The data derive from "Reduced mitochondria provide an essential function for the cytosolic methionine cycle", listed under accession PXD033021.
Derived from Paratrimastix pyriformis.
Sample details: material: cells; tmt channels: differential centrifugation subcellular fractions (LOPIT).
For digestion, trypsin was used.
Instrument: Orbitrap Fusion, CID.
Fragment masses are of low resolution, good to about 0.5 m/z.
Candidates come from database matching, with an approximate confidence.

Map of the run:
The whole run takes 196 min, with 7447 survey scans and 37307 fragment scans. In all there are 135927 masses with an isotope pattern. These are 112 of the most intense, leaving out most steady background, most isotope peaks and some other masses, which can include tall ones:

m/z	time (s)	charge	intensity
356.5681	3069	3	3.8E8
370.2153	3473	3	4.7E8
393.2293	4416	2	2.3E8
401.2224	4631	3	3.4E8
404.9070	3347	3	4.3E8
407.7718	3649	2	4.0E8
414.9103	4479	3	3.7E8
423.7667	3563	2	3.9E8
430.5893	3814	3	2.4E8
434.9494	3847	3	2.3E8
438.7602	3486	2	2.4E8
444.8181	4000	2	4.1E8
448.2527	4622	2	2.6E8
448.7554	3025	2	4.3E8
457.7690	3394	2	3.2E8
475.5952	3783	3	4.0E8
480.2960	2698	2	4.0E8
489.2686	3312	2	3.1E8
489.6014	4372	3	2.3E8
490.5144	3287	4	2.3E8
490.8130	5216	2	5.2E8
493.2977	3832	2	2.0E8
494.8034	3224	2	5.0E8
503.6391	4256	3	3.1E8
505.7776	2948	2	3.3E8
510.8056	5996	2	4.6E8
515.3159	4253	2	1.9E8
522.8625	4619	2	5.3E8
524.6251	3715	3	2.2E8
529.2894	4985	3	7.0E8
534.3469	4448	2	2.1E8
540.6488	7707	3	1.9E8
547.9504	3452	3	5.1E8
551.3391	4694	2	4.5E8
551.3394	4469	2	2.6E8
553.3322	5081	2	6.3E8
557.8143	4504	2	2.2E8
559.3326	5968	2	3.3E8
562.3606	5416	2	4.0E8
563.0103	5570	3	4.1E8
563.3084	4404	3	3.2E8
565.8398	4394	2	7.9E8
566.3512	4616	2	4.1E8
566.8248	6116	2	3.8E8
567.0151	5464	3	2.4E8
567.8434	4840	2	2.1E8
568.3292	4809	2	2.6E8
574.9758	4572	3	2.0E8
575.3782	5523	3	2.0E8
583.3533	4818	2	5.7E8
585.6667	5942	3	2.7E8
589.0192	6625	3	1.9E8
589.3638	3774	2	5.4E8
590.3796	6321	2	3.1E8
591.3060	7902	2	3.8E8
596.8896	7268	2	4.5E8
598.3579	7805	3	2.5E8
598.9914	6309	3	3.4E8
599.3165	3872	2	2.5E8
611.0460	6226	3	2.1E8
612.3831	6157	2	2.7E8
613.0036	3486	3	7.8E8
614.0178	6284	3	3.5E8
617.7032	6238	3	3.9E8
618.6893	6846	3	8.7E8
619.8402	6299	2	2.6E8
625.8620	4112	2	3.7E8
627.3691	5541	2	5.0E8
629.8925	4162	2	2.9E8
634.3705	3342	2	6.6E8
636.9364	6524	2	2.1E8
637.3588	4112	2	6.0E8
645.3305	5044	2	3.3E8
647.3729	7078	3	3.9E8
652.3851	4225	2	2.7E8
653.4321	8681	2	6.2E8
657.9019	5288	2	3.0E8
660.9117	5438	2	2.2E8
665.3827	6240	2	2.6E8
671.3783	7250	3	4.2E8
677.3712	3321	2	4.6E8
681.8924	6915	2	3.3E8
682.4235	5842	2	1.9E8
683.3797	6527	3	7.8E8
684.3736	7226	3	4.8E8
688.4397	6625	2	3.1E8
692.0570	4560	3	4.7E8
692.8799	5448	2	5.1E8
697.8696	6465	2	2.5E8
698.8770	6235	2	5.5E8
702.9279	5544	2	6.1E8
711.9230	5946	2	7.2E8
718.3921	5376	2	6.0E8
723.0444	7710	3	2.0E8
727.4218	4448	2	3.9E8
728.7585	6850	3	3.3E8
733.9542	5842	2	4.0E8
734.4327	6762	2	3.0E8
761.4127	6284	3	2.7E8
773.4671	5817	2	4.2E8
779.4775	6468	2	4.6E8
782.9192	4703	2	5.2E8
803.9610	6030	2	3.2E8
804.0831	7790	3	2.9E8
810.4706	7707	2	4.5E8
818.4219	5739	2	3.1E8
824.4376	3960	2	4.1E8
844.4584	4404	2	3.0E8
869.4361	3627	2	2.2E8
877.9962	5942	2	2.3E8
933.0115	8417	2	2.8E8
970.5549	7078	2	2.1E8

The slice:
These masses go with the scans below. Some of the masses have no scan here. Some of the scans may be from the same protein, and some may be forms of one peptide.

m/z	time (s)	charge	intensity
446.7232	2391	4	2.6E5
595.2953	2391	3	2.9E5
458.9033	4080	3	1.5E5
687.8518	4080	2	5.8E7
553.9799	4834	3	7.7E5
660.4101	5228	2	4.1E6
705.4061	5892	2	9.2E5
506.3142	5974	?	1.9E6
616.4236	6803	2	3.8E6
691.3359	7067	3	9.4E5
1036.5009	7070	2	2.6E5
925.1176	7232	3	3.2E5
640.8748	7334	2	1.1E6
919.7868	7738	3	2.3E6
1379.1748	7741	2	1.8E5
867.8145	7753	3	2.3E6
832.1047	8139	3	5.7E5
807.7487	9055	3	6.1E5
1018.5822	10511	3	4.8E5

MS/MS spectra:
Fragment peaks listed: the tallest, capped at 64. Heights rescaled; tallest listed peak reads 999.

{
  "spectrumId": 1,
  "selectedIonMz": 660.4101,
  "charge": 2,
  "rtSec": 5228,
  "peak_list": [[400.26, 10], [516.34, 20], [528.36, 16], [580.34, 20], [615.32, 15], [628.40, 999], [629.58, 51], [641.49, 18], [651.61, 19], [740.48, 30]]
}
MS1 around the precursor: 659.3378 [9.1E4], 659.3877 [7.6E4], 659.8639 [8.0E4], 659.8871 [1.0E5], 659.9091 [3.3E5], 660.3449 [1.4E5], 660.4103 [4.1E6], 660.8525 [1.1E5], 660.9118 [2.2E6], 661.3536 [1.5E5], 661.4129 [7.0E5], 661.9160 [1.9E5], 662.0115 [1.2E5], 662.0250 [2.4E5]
Peak annotations:
580.34,y3
400.26,b2
528.36,b3
641.49,b4
740.48,b5
Candidate: (tmt)-GLQLVGM(ox)K(tmt) - probable, 90%
Source protein: Nucleoside diphosphate kinase (PAPYR_7437, A0ABQ8UFF2)

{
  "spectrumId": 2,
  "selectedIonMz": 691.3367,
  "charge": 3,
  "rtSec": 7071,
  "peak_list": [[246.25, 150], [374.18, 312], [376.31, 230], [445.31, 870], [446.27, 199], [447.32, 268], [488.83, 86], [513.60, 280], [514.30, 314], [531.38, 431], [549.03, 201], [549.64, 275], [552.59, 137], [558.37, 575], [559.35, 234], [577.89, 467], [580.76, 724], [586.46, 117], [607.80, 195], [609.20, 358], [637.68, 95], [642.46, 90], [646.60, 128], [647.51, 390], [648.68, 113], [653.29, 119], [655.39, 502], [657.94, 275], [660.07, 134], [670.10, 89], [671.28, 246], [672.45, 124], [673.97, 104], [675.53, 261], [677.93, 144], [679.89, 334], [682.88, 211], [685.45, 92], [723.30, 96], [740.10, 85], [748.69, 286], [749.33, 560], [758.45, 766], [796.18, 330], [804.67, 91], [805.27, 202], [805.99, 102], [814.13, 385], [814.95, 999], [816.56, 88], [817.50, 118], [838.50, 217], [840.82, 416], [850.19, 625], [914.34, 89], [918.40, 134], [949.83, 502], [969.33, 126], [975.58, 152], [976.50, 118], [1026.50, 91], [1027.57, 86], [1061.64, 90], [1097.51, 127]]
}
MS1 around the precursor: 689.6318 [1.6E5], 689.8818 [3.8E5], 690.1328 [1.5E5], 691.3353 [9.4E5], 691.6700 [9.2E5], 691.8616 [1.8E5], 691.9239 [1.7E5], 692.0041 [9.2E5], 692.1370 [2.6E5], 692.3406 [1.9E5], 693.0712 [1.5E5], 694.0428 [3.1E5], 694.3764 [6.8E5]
Peak annotations:
246.25,y2
374.18,y3
445.31,y4
558.37,y5
671.28,y6
758.45,y7
918.40,y8
975.58,y9
552.59,y11++
675.53,y13++
723.30,b4
838.50,b5
969.33,b6
1026.50,b7
1097.51,b8
549.64,b8++
577.89,b9++
657.94,b10++
850.19,b14++
949.83,b16++
685.45,precursor-H2O+++
446.27,y4 13C
559.35,y5 13C
672.45,y6 13C
976.50,y9 13C
Candidate: (tmt)-FNTMDMGAGC(cam)SLIAQAR - secure, 99%
Source protein: non-specific serine/threonine protein kinase (PAPYR_9450, A0ABQ8U8A2)

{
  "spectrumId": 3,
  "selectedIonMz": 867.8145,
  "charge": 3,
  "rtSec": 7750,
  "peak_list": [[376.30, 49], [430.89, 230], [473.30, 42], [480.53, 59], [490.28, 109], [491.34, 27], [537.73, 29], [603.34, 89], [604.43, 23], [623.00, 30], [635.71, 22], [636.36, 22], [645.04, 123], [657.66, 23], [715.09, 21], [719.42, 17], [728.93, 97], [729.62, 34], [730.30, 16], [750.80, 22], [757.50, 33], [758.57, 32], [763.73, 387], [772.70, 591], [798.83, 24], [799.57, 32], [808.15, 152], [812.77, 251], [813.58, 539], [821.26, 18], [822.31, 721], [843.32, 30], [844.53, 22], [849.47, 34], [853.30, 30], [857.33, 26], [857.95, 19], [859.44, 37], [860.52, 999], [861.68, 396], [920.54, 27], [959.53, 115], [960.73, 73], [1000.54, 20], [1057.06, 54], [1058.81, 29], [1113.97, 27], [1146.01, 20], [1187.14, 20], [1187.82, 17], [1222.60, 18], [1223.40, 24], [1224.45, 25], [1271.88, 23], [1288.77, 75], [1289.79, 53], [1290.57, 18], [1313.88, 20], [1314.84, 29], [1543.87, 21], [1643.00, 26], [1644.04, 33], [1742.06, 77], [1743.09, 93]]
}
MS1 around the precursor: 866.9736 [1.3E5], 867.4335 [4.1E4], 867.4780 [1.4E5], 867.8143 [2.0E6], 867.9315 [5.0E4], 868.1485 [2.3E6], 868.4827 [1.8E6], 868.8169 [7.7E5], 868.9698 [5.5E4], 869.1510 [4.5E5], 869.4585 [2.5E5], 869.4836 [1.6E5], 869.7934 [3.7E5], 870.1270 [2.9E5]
Peak annotations:
376.30,y1
490.28,y2
603.34,y3
860.52,y5
430.89,y5++
959.53,y6
480.53,y6++
1058.81,y7
1313.88,y10
657.66,y10++
719.42,b3
537.73,b6++
1187.82,b7
1288.77,b8
645.04,b8++
728.93,b10++
1543.87,b11
772.70,b11++
1643.00,b12
822.31,b12++
1742.06,b13
799.57,b4-NH3
812.77,b12-H2O++
763.73,y4 or b11-H2O++
491.34,y2 13C
604.43,y3 13C
861.68,y5 13C
960.73,y6 13C
1289.79,b8 13C
1644.04,b12 13C
1743.09,b13 13C
Candidate: (tmt)-WFRPEEITPASVVPC(cam)INK(tmt) - secure, 99%
Source protein: Nucleoside diphosphate kinase (PAPYR_7437, A0ABQ8UFF2)

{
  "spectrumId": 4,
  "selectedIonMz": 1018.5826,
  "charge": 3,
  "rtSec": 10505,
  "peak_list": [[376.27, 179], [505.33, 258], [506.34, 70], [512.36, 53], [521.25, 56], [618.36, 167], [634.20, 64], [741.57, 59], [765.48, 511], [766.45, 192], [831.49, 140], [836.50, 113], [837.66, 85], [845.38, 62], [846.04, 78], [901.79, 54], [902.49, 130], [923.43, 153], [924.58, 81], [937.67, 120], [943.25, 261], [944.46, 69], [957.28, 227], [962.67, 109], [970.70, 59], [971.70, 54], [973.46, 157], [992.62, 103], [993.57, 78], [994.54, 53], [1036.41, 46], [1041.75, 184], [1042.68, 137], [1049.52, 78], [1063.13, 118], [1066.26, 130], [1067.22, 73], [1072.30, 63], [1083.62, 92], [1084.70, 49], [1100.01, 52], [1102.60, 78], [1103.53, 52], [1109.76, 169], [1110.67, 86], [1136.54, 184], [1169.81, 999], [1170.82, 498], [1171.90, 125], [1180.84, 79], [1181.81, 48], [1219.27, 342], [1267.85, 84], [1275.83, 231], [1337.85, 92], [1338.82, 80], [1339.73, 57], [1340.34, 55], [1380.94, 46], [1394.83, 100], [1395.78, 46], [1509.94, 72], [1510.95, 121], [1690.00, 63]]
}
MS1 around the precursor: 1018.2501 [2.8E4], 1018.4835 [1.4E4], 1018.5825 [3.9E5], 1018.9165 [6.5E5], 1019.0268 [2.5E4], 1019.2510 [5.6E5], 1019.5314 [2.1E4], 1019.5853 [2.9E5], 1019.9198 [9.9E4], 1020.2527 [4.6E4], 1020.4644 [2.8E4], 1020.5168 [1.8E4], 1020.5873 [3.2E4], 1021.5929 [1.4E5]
Peak annotations:
376.27,y1
505.33,y2
618.36,y3
765.48,y4
836.50,y5
923.43,y6
1180.84,y9
943.25,y17++
741.57,b5
970.70,b7
1041.75,b8
1169.81,b9
1337.85,b11
1394.83,b12
1690.00,b15
845.38,b15++
902.49,b16++
937.67,b17++
973.46,b18++
1066.26,b20++
1109.76,b21++ or y8
506.34,y2 13C
766.45,y4 13C
924.58,y6 13C
1170.82,b9 13C
1181.81,y9 13C
1338.82,b11 13C
1395.78,b12 13C
Candidate: (tmt)-VLDALQTAQPAGPVVIAADASAFLEK(tmt) - secure, 99%
Source protein: non-specific serine/threonine protein kinase (PAPYR_9450, A0ABQ8U8A2)

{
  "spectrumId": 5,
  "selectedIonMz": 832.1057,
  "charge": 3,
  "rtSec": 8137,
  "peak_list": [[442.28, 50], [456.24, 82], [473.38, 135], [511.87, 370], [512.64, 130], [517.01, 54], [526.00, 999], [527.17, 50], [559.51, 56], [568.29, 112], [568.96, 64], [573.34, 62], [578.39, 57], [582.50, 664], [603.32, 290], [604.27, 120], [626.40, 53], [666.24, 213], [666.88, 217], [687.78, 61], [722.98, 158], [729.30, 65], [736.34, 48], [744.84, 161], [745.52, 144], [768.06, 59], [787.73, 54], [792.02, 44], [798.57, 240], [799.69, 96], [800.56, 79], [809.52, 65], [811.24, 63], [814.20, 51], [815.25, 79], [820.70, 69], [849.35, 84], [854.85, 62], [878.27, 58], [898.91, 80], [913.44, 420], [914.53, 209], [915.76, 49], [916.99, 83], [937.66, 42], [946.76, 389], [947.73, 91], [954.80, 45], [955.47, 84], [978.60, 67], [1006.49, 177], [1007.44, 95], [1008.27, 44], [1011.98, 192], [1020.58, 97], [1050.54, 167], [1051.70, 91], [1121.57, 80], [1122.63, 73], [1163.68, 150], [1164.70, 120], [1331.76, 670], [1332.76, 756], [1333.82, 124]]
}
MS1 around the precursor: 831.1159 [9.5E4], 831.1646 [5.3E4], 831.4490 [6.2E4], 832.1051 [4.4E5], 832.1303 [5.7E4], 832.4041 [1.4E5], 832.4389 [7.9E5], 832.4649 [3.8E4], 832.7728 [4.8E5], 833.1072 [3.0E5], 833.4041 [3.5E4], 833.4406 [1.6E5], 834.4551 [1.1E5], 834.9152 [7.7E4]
Peak annotations:
456.24,y4
603.32,y5
1006.49,y8
1121.57,y9
1331.76,y11
666.24,y11++
722.98,y12++
849.35,y14++
442.28,b2
626.40,b4
798.57,b6
913.44,b7
1050.54,b8
526.00,b8++
1163.68,b9
582.50,b9++
744.84,b12++
946.76,b15++
604.27,y5 13C
799.69,b6 13C
914.53,b7 13C
1007.44,y8 13C
1051.70,b8 13C
1164.70,b9 13C
Candidate: (tmt)-LVLAGDDHLPLDQC(cam)DFPALR - secure, 99%
Source protein: Phosphate transport (Pho88) (PAPYR_6859, A0ABQ8UEA4)

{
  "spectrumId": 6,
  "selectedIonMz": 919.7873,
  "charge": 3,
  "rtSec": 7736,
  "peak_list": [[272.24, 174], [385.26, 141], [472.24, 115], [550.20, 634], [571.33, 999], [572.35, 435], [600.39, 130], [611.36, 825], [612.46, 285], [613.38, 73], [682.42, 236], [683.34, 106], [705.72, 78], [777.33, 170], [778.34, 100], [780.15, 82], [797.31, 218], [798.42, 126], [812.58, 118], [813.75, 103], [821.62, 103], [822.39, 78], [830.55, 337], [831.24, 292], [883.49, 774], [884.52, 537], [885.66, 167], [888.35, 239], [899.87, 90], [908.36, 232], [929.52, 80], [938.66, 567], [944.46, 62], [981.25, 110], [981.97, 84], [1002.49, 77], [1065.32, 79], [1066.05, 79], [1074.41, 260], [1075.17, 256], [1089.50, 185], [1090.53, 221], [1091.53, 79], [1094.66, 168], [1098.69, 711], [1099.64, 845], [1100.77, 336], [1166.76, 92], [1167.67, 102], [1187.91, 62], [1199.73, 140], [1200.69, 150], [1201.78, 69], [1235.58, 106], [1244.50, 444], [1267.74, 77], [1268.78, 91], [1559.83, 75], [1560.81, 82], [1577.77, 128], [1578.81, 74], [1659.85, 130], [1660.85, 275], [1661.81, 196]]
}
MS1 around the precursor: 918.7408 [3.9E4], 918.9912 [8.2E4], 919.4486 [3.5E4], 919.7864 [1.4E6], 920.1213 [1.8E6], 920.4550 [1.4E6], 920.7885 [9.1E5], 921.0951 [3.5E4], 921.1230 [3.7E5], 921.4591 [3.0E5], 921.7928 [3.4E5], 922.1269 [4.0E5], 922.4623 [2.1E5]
Peak annotations:
272.24,y2
385.26,y3
611.36,y5
682.42,y6
797.31,y7
944.46,y8
1098.69,y10
550.20,y10++
1199.73,y11
600.39,y11++
472.24,b2
571.33,b3
812.58,b6
883.49,b7
1166.76,b10
1267.74,b11
780.15,b13++
1659.85,b14
830.55,b14++
981.25,b17++
1074.41,b19++
821.62,b14-H2O++
572.35,b3 13C
612.46,y5 13C
683.34,y6 13C
798.42,y7 13C
884.52,b7 13C
Candidate: (tmt)-ELVPGSAPGETC(cam)MTPGFDAPELPR - secure, 99%
Source protein: non-specific serine/threonine protein kinase (PAPYR_9450, A0ABQ8U8A2)

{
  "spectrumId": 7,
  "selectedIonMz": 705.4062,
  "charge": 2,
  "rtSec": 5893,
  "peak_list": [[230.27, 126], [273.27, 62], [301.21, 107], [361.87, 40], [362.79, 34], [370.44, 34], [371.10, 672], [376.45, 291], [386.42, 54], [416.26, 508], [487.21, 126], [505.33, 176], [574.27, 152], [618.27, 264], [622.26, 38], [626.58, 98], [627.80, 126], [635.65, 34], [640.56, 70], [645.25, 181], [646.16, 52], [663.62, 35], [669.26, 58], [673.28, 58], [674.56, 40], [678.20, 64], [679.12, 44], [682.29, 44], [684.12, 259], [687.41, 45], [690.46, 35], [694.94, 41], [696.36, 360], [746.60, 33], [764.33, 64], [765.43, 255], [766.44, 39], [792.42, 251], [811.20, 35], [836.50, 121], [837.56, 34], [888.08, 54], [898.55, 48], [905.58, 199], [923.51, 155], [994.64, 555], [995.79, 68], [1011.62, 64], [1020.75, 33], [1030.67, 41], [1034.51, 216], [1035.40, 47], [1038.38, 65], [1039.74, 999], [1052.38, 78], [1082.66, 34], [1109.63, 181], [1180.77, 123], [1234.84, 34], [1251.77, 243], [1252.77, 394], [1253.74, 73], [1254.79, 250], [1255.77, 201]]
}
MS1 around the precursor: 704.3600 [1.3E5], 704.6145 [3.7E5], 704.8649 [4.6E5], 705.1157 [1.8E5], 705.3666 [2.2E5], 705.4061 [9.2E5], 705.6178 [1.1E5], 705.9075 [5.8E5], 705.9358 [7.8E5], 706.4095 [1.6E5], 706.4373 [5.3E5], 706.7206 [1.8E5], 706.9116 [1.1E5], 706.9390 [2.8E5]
Compared with scan 4, this peptide measures about 1643.93 Da lighter. Recurring here: scan 4's y1, y2, y3, y4, y5 and y6.
Peak annotations:
376.45,y1
505.33,y2
618.27,y3
765.43,y4
836.50,y5
923.51,y6
994.64,y7
1109.63,y8
301.21,b1
416.26,b2
487.21,b3
574.27,b4
645.25,b5
792.42,b6
905.58,b7
1034.51,b8
273.27,a1
696.36,precursor-H2O++
646.16,b5 13C
766.44,y4 13C
837.56,y5 13C
995.79,y7 13C
1035.40,b8 13C
Candidate: (tmt)-ADASAFLEK(tmt) - secure, 99%
Source protein: non-specific serine/threonine protein kinase (PAPYR_9450, A0ABQ8U8A2)

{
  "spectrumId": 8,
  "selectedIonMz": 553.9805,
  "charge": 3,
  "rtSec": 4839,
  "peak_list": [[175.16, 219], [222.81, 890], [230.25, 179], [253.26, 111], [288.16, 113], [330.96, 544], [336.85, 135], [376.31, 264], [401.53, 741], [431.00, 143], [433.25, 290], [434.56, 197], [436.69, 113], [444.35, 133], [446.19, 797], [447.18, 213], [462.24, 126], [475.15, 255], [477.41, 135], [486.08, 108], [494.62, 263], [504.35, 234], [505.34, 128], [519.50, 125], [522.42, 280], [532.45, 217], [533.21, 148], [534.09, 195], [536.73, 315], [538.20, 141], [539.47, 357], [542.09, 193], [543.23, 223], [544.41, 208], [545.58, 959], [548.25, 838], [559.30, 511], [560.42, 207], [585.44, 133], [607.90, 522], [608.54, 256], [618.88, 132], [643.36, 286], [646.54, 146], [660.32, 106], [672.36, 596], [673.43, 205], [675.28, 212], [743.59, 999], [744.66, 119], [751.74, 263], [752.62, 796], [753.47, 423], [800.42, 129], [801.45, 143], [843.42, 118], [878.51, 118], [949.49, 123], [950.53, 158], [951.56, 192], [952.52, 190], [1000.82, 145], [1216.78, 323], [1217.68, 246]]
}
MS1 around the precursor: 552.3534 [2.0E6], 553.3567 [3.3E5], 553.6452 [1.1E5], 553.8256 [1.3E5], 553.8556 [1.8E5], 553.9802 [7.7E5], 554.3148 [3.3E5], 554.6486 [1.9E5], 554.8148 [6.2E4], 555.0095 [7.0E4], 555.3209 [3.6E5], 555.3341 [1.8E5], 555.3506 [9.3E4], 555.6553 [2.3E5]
Peak annotations:
175.16,y1
444.35,y3
222.81,y3++
660.32,y5
431.00,y7++
494.62,y8++
607.90,y10++
446.19,b2
672.36,b4
800.42,b5
436.69,b6++
743.59,b11++
559.30,y4 or b3
843.42,y7-NH3 or a6
548.25,precursor-H2O+++
447.18,b2 13C
673.43,b4 13C
Candidate: (tmt)-TDLIQAETDIRR - secure, 99%
Source protein: non-specific serine/threonine protein kinase (PAPYR_9450, A0ABQ8U8A2)

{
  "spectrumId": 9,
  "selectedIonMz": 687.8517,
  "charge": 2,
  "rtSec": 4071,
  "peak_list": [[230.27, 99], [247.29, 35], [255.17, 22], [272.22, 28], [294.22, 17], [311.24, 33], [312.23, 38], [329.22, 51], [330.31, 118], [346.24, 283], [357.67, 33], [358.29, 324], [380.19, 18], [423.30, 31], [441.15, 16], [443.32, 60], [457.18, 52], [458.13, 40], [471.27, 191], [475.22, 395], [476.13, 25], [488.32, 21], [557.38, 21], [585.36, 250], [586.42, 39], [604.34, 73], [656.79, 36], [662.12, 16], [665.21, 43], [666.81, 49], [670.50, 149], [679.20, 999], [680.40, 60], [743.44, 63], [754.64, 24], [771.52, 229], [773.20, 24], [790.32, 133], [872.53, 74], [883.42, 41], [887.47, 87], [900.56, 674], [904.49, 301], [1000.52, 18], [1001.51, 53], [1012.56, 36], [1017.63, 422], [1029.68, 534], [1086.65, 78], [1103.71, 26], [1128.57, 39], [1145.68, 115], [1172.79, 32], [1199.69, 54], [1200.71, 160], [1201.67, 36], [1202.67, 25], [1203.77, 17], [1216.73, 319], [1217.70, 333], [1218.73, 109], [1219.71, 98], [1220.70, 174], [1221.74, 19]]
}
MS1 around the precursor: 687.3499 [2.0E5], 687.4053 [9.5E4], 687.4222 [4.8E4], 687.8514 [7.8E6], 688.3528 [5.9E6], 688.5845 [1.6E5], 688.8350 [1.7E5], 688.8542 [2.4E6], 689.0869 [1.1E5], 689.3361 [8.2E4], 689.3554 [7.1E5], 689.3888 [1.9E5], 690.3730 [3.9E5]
Peak annotations:
346.24,y3
475.22,y4
604.34,y5
790.32,y6
904.49,y7
1017.63,y8
358.29,b1
471.27,b2
585.36,b3
771.52,b4
900.56,b5
1029.68,b6
1086.65,b7
1200.71,b8
272.22,y2-NH3
329.22,y3-NH3
457.18,y4-H2O
887.47,y7-NH3
1000.52,y8-NH3
883.42,b5-NH3
1012.56,b6-NH3
330.31,a1
443.32,a2
557.38,a3
743.44,a4
872.53,a5
1001.51,a6
679.20,precursor-H2O++
476.13,y4 13C
1201.67,b8 13C
Candidate: (tmt)-QINWEEGNR - secure, 99%
Source protein: Phosphate transport (Pho88) (PAPYR_6859, A0ABQ8UEA4)

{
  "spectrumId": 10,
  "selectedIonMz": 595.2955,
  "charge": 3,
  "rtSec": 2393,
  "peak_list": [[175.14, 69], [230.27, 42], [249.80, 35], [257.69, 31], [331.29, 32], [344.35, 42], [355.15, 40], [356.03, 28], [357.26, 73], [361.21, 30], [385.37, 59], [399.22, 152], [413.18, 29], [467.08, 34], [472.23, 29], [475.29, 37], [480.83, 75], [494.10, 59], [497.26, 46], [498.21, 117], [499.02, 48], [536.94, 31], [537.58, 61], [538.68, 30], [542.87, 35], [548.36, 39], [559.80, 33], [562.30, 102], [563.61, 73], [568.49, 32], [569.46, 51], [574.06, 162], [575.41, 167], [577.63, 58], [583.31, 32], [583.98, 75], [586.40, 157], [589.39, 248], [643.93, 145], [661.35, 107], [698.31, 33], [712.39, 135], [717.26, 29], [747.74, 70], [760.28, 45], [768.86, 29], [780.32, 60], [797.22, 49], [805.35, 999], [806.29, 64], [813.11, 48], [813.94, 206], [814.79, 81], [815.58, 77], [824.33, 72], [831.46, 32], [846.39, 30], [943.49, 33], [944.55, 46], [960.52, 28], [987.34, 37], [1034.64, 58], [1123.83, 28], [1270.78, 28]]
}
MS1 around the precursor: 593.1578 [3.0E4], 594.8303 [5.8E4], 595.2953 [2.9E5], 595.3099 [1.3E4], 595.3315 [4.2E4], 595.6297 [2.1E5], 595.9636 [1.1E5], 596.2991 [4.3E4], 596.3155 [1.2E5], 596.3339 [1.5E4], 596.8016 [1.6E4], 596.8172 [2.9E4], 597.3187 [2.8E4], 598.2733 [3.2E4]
Peak annotations:
175.14,y1
361.21,y3
498.21,y4
661.35,y5
824.33,y6
987.34,y7
399.22,b5++
960.52,b6
480.83,b6++
562.30,b7++
643.93,b8++
712.39,b9++
805.35,b11++
497.26,b2-NH3
583.31,a3
589.39,precursor-H2O+++
499.02,y4 13C
Candidate: (tmt)-RQPGEYYYHADR - secure, 99%
Source protein: Hemolysin-iii channel protein (PAPYR_116, A0ABQ8UYP5)

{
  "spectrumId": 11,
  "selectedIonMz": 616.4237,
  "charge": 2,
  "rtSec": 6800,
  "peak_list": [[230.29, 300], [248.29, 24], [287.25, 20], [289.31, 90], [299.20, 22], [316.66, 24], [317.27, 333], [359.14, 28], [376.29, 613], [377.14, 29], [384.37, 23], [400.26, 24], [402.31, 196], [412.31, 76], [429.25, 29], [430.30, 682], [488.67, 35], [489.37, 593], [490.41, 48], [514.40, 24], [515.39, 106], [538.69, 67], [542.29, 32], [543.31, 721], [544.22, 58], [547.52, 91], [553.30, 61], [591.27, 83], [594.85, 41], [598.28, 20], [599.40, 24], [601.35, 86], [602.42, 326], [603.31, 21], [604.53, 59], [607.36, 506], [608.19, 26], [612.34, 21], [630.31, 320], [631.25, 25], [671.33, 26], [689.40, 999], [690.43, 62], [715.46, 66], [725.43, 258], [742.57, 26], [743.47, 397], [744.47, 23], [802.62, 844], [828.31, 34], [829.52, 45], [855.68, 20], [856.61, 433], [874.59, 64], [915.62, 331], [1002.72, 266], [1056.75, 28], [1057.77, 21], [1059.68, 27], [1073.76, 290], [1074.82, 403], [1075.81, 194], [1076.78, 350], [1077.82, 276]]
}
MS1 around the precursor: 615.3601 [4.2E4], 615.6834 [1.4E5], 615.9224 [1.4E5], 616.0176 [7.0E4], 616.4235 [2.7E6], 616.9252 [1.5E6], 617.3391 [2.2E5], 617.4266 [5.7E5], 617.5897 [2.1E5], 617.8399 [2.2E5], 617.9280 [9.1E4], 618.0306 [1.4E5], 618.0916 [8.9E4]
Peak annotations:
376.29,y1
489.37,y2
602.42,y3
689.40,y4
802.62,y5
915.62,y6
317.27,b1
430.30,b2
543.31,b3
630.31,b4
743.47,b5
856.61,b6
412.31,b2-H2O
612.34,b4-H2O
725.43,b5-H2O
289.31,a1
402.31,a2
515.39,a3
715.46,a5
607.36,precursor-H2O++
377.14,y1 13C
490.41,y2 13C
544.22,b3 13C
603.31,y3 13C
631.25,b4 13C
690.43,y4 13C
744.47,b5 13C
Candidate: (tmt)-SIISIIK(tmt) - secure, 99%
Source protein: non-specific serine/threonine protein kinase (PAPYR_9450, A0ABQ8U8A2)

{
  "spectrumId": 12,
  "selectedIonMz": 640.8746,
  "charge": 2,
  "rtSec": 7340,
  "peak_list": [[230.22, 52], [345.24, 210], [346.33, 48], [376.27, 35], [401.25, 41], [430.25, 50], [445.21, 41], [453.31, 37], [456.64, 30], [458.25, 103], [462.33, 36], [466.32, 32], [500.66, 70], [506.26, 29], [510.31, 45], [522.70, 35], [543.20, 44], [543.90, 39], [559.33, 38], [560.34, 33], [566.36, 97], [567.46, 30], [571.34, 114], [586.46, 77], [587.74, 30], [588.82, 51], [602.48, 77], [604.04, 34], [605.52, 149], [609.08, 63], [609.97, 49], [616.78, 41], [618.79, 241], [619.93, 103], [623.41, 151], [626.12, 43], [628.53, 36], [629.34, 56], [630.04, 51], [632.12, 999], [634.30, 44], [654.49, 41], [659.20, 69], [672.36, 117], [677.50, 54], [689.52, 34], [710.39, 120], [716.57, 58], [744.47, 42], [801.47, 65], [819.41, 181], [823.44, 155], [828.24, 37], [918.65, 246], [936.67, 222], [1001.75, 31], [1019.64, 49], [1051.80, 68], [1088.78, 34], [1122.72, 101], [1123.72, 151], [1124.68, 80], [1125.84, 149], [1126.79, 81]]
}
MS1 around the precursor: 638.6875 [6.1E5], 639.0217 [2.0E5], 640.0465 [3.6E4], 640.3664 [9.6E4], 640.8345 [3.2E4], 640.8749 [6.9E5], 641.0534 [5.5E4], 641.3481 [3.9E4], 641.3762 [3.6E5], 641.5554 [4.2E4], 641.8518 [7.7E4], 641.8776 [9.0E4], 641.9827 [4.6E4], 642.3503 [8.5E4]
Peak annotations:
462.33,y4
710.39,y6
823.44,y7
936.67,y8
345.24,b1
458.25,b2
571.34,b3
672.36,b4
819.41,b5
918.65,b6
1019.64,b7
445.21,y4-NH3
801.47,b5-H2O
430.25,a2
632.12,precursor-H2O++
Candidate: (tmt)-DILTFVTSR - secure, 99%
Source protein: non-specific serine/threonine protein kinase (PAPYR_9450, A0ABQ8U8A2)

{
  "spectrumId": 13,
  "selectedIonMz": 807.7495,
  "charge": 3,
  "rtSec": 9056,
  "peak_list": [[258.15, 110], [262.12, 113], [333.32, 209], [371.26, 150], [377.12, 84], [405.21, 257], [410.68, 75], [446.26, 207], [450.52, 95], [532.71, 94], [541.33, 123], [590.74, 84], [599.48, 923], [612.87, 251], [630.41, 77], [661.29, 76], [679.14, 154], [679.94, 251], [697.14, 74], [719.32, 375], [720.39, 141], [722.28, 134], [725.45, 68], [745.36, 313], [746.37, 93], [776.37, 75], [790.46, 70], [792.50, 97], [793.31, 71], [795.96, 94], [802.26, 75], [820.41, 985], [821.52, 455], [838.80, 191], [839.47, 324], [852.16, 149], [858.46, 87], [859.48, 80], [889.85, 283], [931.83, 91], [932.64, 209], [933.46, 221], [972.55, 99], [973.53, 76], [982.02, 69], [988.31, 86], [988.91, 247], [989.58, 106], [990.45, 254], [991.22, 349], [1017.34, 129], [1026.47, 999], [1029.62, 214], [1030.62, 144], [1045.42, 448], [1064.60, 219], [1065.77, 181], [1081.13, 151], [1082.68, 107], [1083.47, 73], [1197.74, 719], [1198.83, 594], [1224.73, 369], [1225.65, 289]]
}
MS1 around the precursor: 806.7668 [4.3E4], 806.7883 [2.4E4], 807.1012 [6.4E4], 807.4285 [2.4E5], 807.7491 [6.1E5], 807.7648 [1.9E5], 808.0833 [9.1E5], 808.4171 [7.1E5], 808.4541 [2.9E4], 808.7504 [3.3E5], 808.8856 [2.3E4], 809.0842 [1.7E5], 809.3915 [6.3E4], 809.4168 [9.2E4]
Peak annotations:
262.12,y2
333.32,y3
446.26,y4
630.41,y6
745.36,y7
858.46,y8
972.55,y9
1029.62,y10
1197.74,y12
599.48,y12++
852.16,y16++
719.32,b4
820.41,b5
1064.60,b7
1224.73,b8
697.14,b10++
725.45,b11++
988.91,b16++
1045.42,b17++
541.33,y5-H2O
792.50,a5 or y15-H2O++
720.39,b4 13C
746.37,y7 13C
821.52,b5 13C
973.53,y9 13C
1030.62,y10 13C
1065.77,b7 13C
1198.83,y12 13C
1225.65,b8 13C
Candidate: (tmt)-VC(cam)MVTPFC(cam)PAGNLDALIASR - secure, 99%
Source protein: non-specific serine/threonine protein kinase (PAPYR_9450, A0ABQ8U8A2)

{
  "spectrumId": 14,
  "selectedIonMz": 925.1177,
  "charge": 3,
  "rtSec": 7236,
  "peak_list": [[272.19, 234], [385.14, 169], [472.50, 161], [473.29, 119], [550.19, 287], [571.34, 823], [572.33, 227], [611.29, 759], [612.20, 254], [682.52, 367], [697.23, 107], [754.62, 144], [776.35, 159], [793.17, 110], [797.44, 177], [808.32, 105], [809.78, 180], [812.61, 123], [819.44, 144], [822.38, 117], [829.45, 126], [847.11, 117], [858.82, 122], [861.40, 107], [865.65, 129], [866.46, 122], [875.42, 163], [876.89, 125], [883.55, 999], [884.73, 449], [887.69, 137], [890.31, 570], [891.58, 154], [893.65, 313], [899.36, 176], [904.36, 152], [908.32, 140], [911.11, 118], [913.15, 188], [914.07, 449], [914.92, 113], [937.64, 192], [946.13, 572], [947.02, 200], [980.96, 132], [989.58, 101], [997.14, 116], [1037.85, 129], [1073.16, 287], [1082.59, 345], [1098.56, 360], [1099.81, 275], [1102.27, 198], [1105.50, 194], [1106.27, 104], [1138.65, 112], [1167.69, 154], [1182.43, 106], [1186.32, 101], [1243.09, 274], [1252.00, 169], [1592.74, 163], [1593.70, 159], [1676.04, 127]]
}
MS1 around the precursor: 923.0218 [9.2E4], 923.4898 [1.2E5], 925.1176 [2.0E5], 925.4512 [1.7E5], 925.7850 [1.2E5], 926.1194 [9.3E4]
Relative to scan 6, this peptide measures about 15.99 Da heavier. Recurring here: scan 6's b6, b7, y2, y3, y5, y6, y7 and y10.
Peak annotations:
272.19,y2
385.14,y3
611.29,y5
682.52,y6
797.44,y7
1098.56,y10
946.13,y17++
1102.27,y21++
571.34,b3
812.61,b6
883.55,b7
829.45,b14-H2O++
1073.16,b19-H2O++
1138.65,a10
572.33,b3 13C
612.20,y5 13C
884.73,b7 13C
Candidate: (tmt)-ELVPGSAPGETC(cam)M(ox)TPGFDAPELPR - secure, 98%
Source protein: non-specific serine/threonine protein kinase (PAPYR_9450, A0ABQ8U8A2)

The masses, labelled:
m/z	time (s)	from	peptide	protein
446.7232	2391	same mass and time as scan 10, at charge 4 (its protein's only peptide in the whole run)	(tmt)-RQPGEYYYHADR	Hemolysin-iii channel protein (A0ABQ8UYP5) (rests on one peptide)
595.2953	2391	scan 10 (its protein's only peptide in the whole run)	(tmt)-RQPGEYYYHADR	Hemolysin-iii channel protein (A0ABQ8UYP5) (rests on one peptide)
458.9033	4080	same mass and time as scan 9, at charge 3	(tmt)-QINWEEGNR	Phosphate transport (Pho88) (A0ABQ8UEA4)
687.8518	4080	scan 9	(tmt)-QINWEEGNR	Phosphate transport (Pho88) (A0ABQ8UEA4)
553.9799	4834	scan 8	(tmt)-TDLIQAETDIRR	non-specific serine/threonine protein kinase (A0ABQ8U8A2)
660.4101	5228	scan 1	(tmt)-GLQLVGM(ox)K(tmt)	Nucleoside diphosphate kinase (A0ABQ8UFF2)
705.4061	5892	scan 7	(tmt)-ADASAFLEK(tmt)	non-specific serine/threonine protein kinase (A0ABQ8U8A2)
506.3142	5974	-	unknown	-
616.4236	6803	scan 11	(tmt)-SIISIIK(tmt)	non-specific serine/threonine protein kinase (A0ABQ8U8A2)
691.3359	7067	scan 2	(tmt)-FNTMDMGAGC(cam)SLIAQAR	non-specific serine/threonine protein kinase (A0ABQ8U8A2)
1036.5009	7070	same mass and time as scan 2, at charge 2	(tmt)-FNTMDMGAGC(cam)SLIAQAR	non-specific serine/threonine protein kinase (A0ABQ8U8A2)
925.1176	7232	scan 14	(tmt)-ELVPGSAPGETC(cam)M(ox)TPGFDAPELPR	non-specific serine/threonine protein kinase (A0ABQ8U8A2)
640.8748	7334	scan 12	(tmt)-DILTFVTSR	non-specific serine/threonine protein kinase (A0ABQ8U8A2)
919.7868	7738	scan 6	(tmt)-ELVPGSAPGETC(cam)MTPGFDAPELPR	non-specific serine/threonine protein kinase (A0ABQ8U8A2)
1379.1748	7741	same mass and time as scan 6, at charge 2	(tmt)-ELVPGSAPGETC(cam)MTPGFDAPELPR	non-specific serine/threonine protein kinase (A0ABQ8U8A2)
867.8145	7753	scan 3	(tmt)-WFRPEEITPASVVPC(cam)INK(tmt)	Nucleoside diphosphate kinase (A0ABQ8UFF2)
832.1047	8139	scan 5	(tmt)-LVLAGDDHLPLDQC(cam)DFPALR	Phosphate transport (Pho88) (A0ABQ8UEA4)
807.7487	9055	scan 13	(tmt)-VC(cam)MVTPFC(cam)PAGNLDALIASR	non-specific serine/threonine protein kinase (A0ABQ8U8A2)
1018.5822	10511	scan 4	(tmt)-VLDALQTAQPAGPVVIAADASAFLEK(tmt)	non-specific serine/threonine protein kinase (A0ABQ8U8A2)

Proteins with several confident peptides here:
- Scans 1 and 3: 2 peptides of Nucleoside diphosphate kinase (PAPYR_7437, A0ABQ8UFF2). These scans cover residues 44-51 and 145-162 of its 166 residues.
- Scans 2, 4, 6, 7, 8, 11, 12, 13 and 14: 8 peptides of non-specific serine/threonine protein kinase (PAPYR_9450, A0ABQ8U8A2). These scans cover residues 359-365, 439-450, 477-502, 598-614, 735-754, 819-842 and 914-922 of its 923 residues.
- Scans 5 and 9: 2 peptides of Phosphate transport (Pho88) (PAPYR_6859, A0ABQ8UEA4). These scans cover residues 645-664 and 846-854 of its 1016 residues.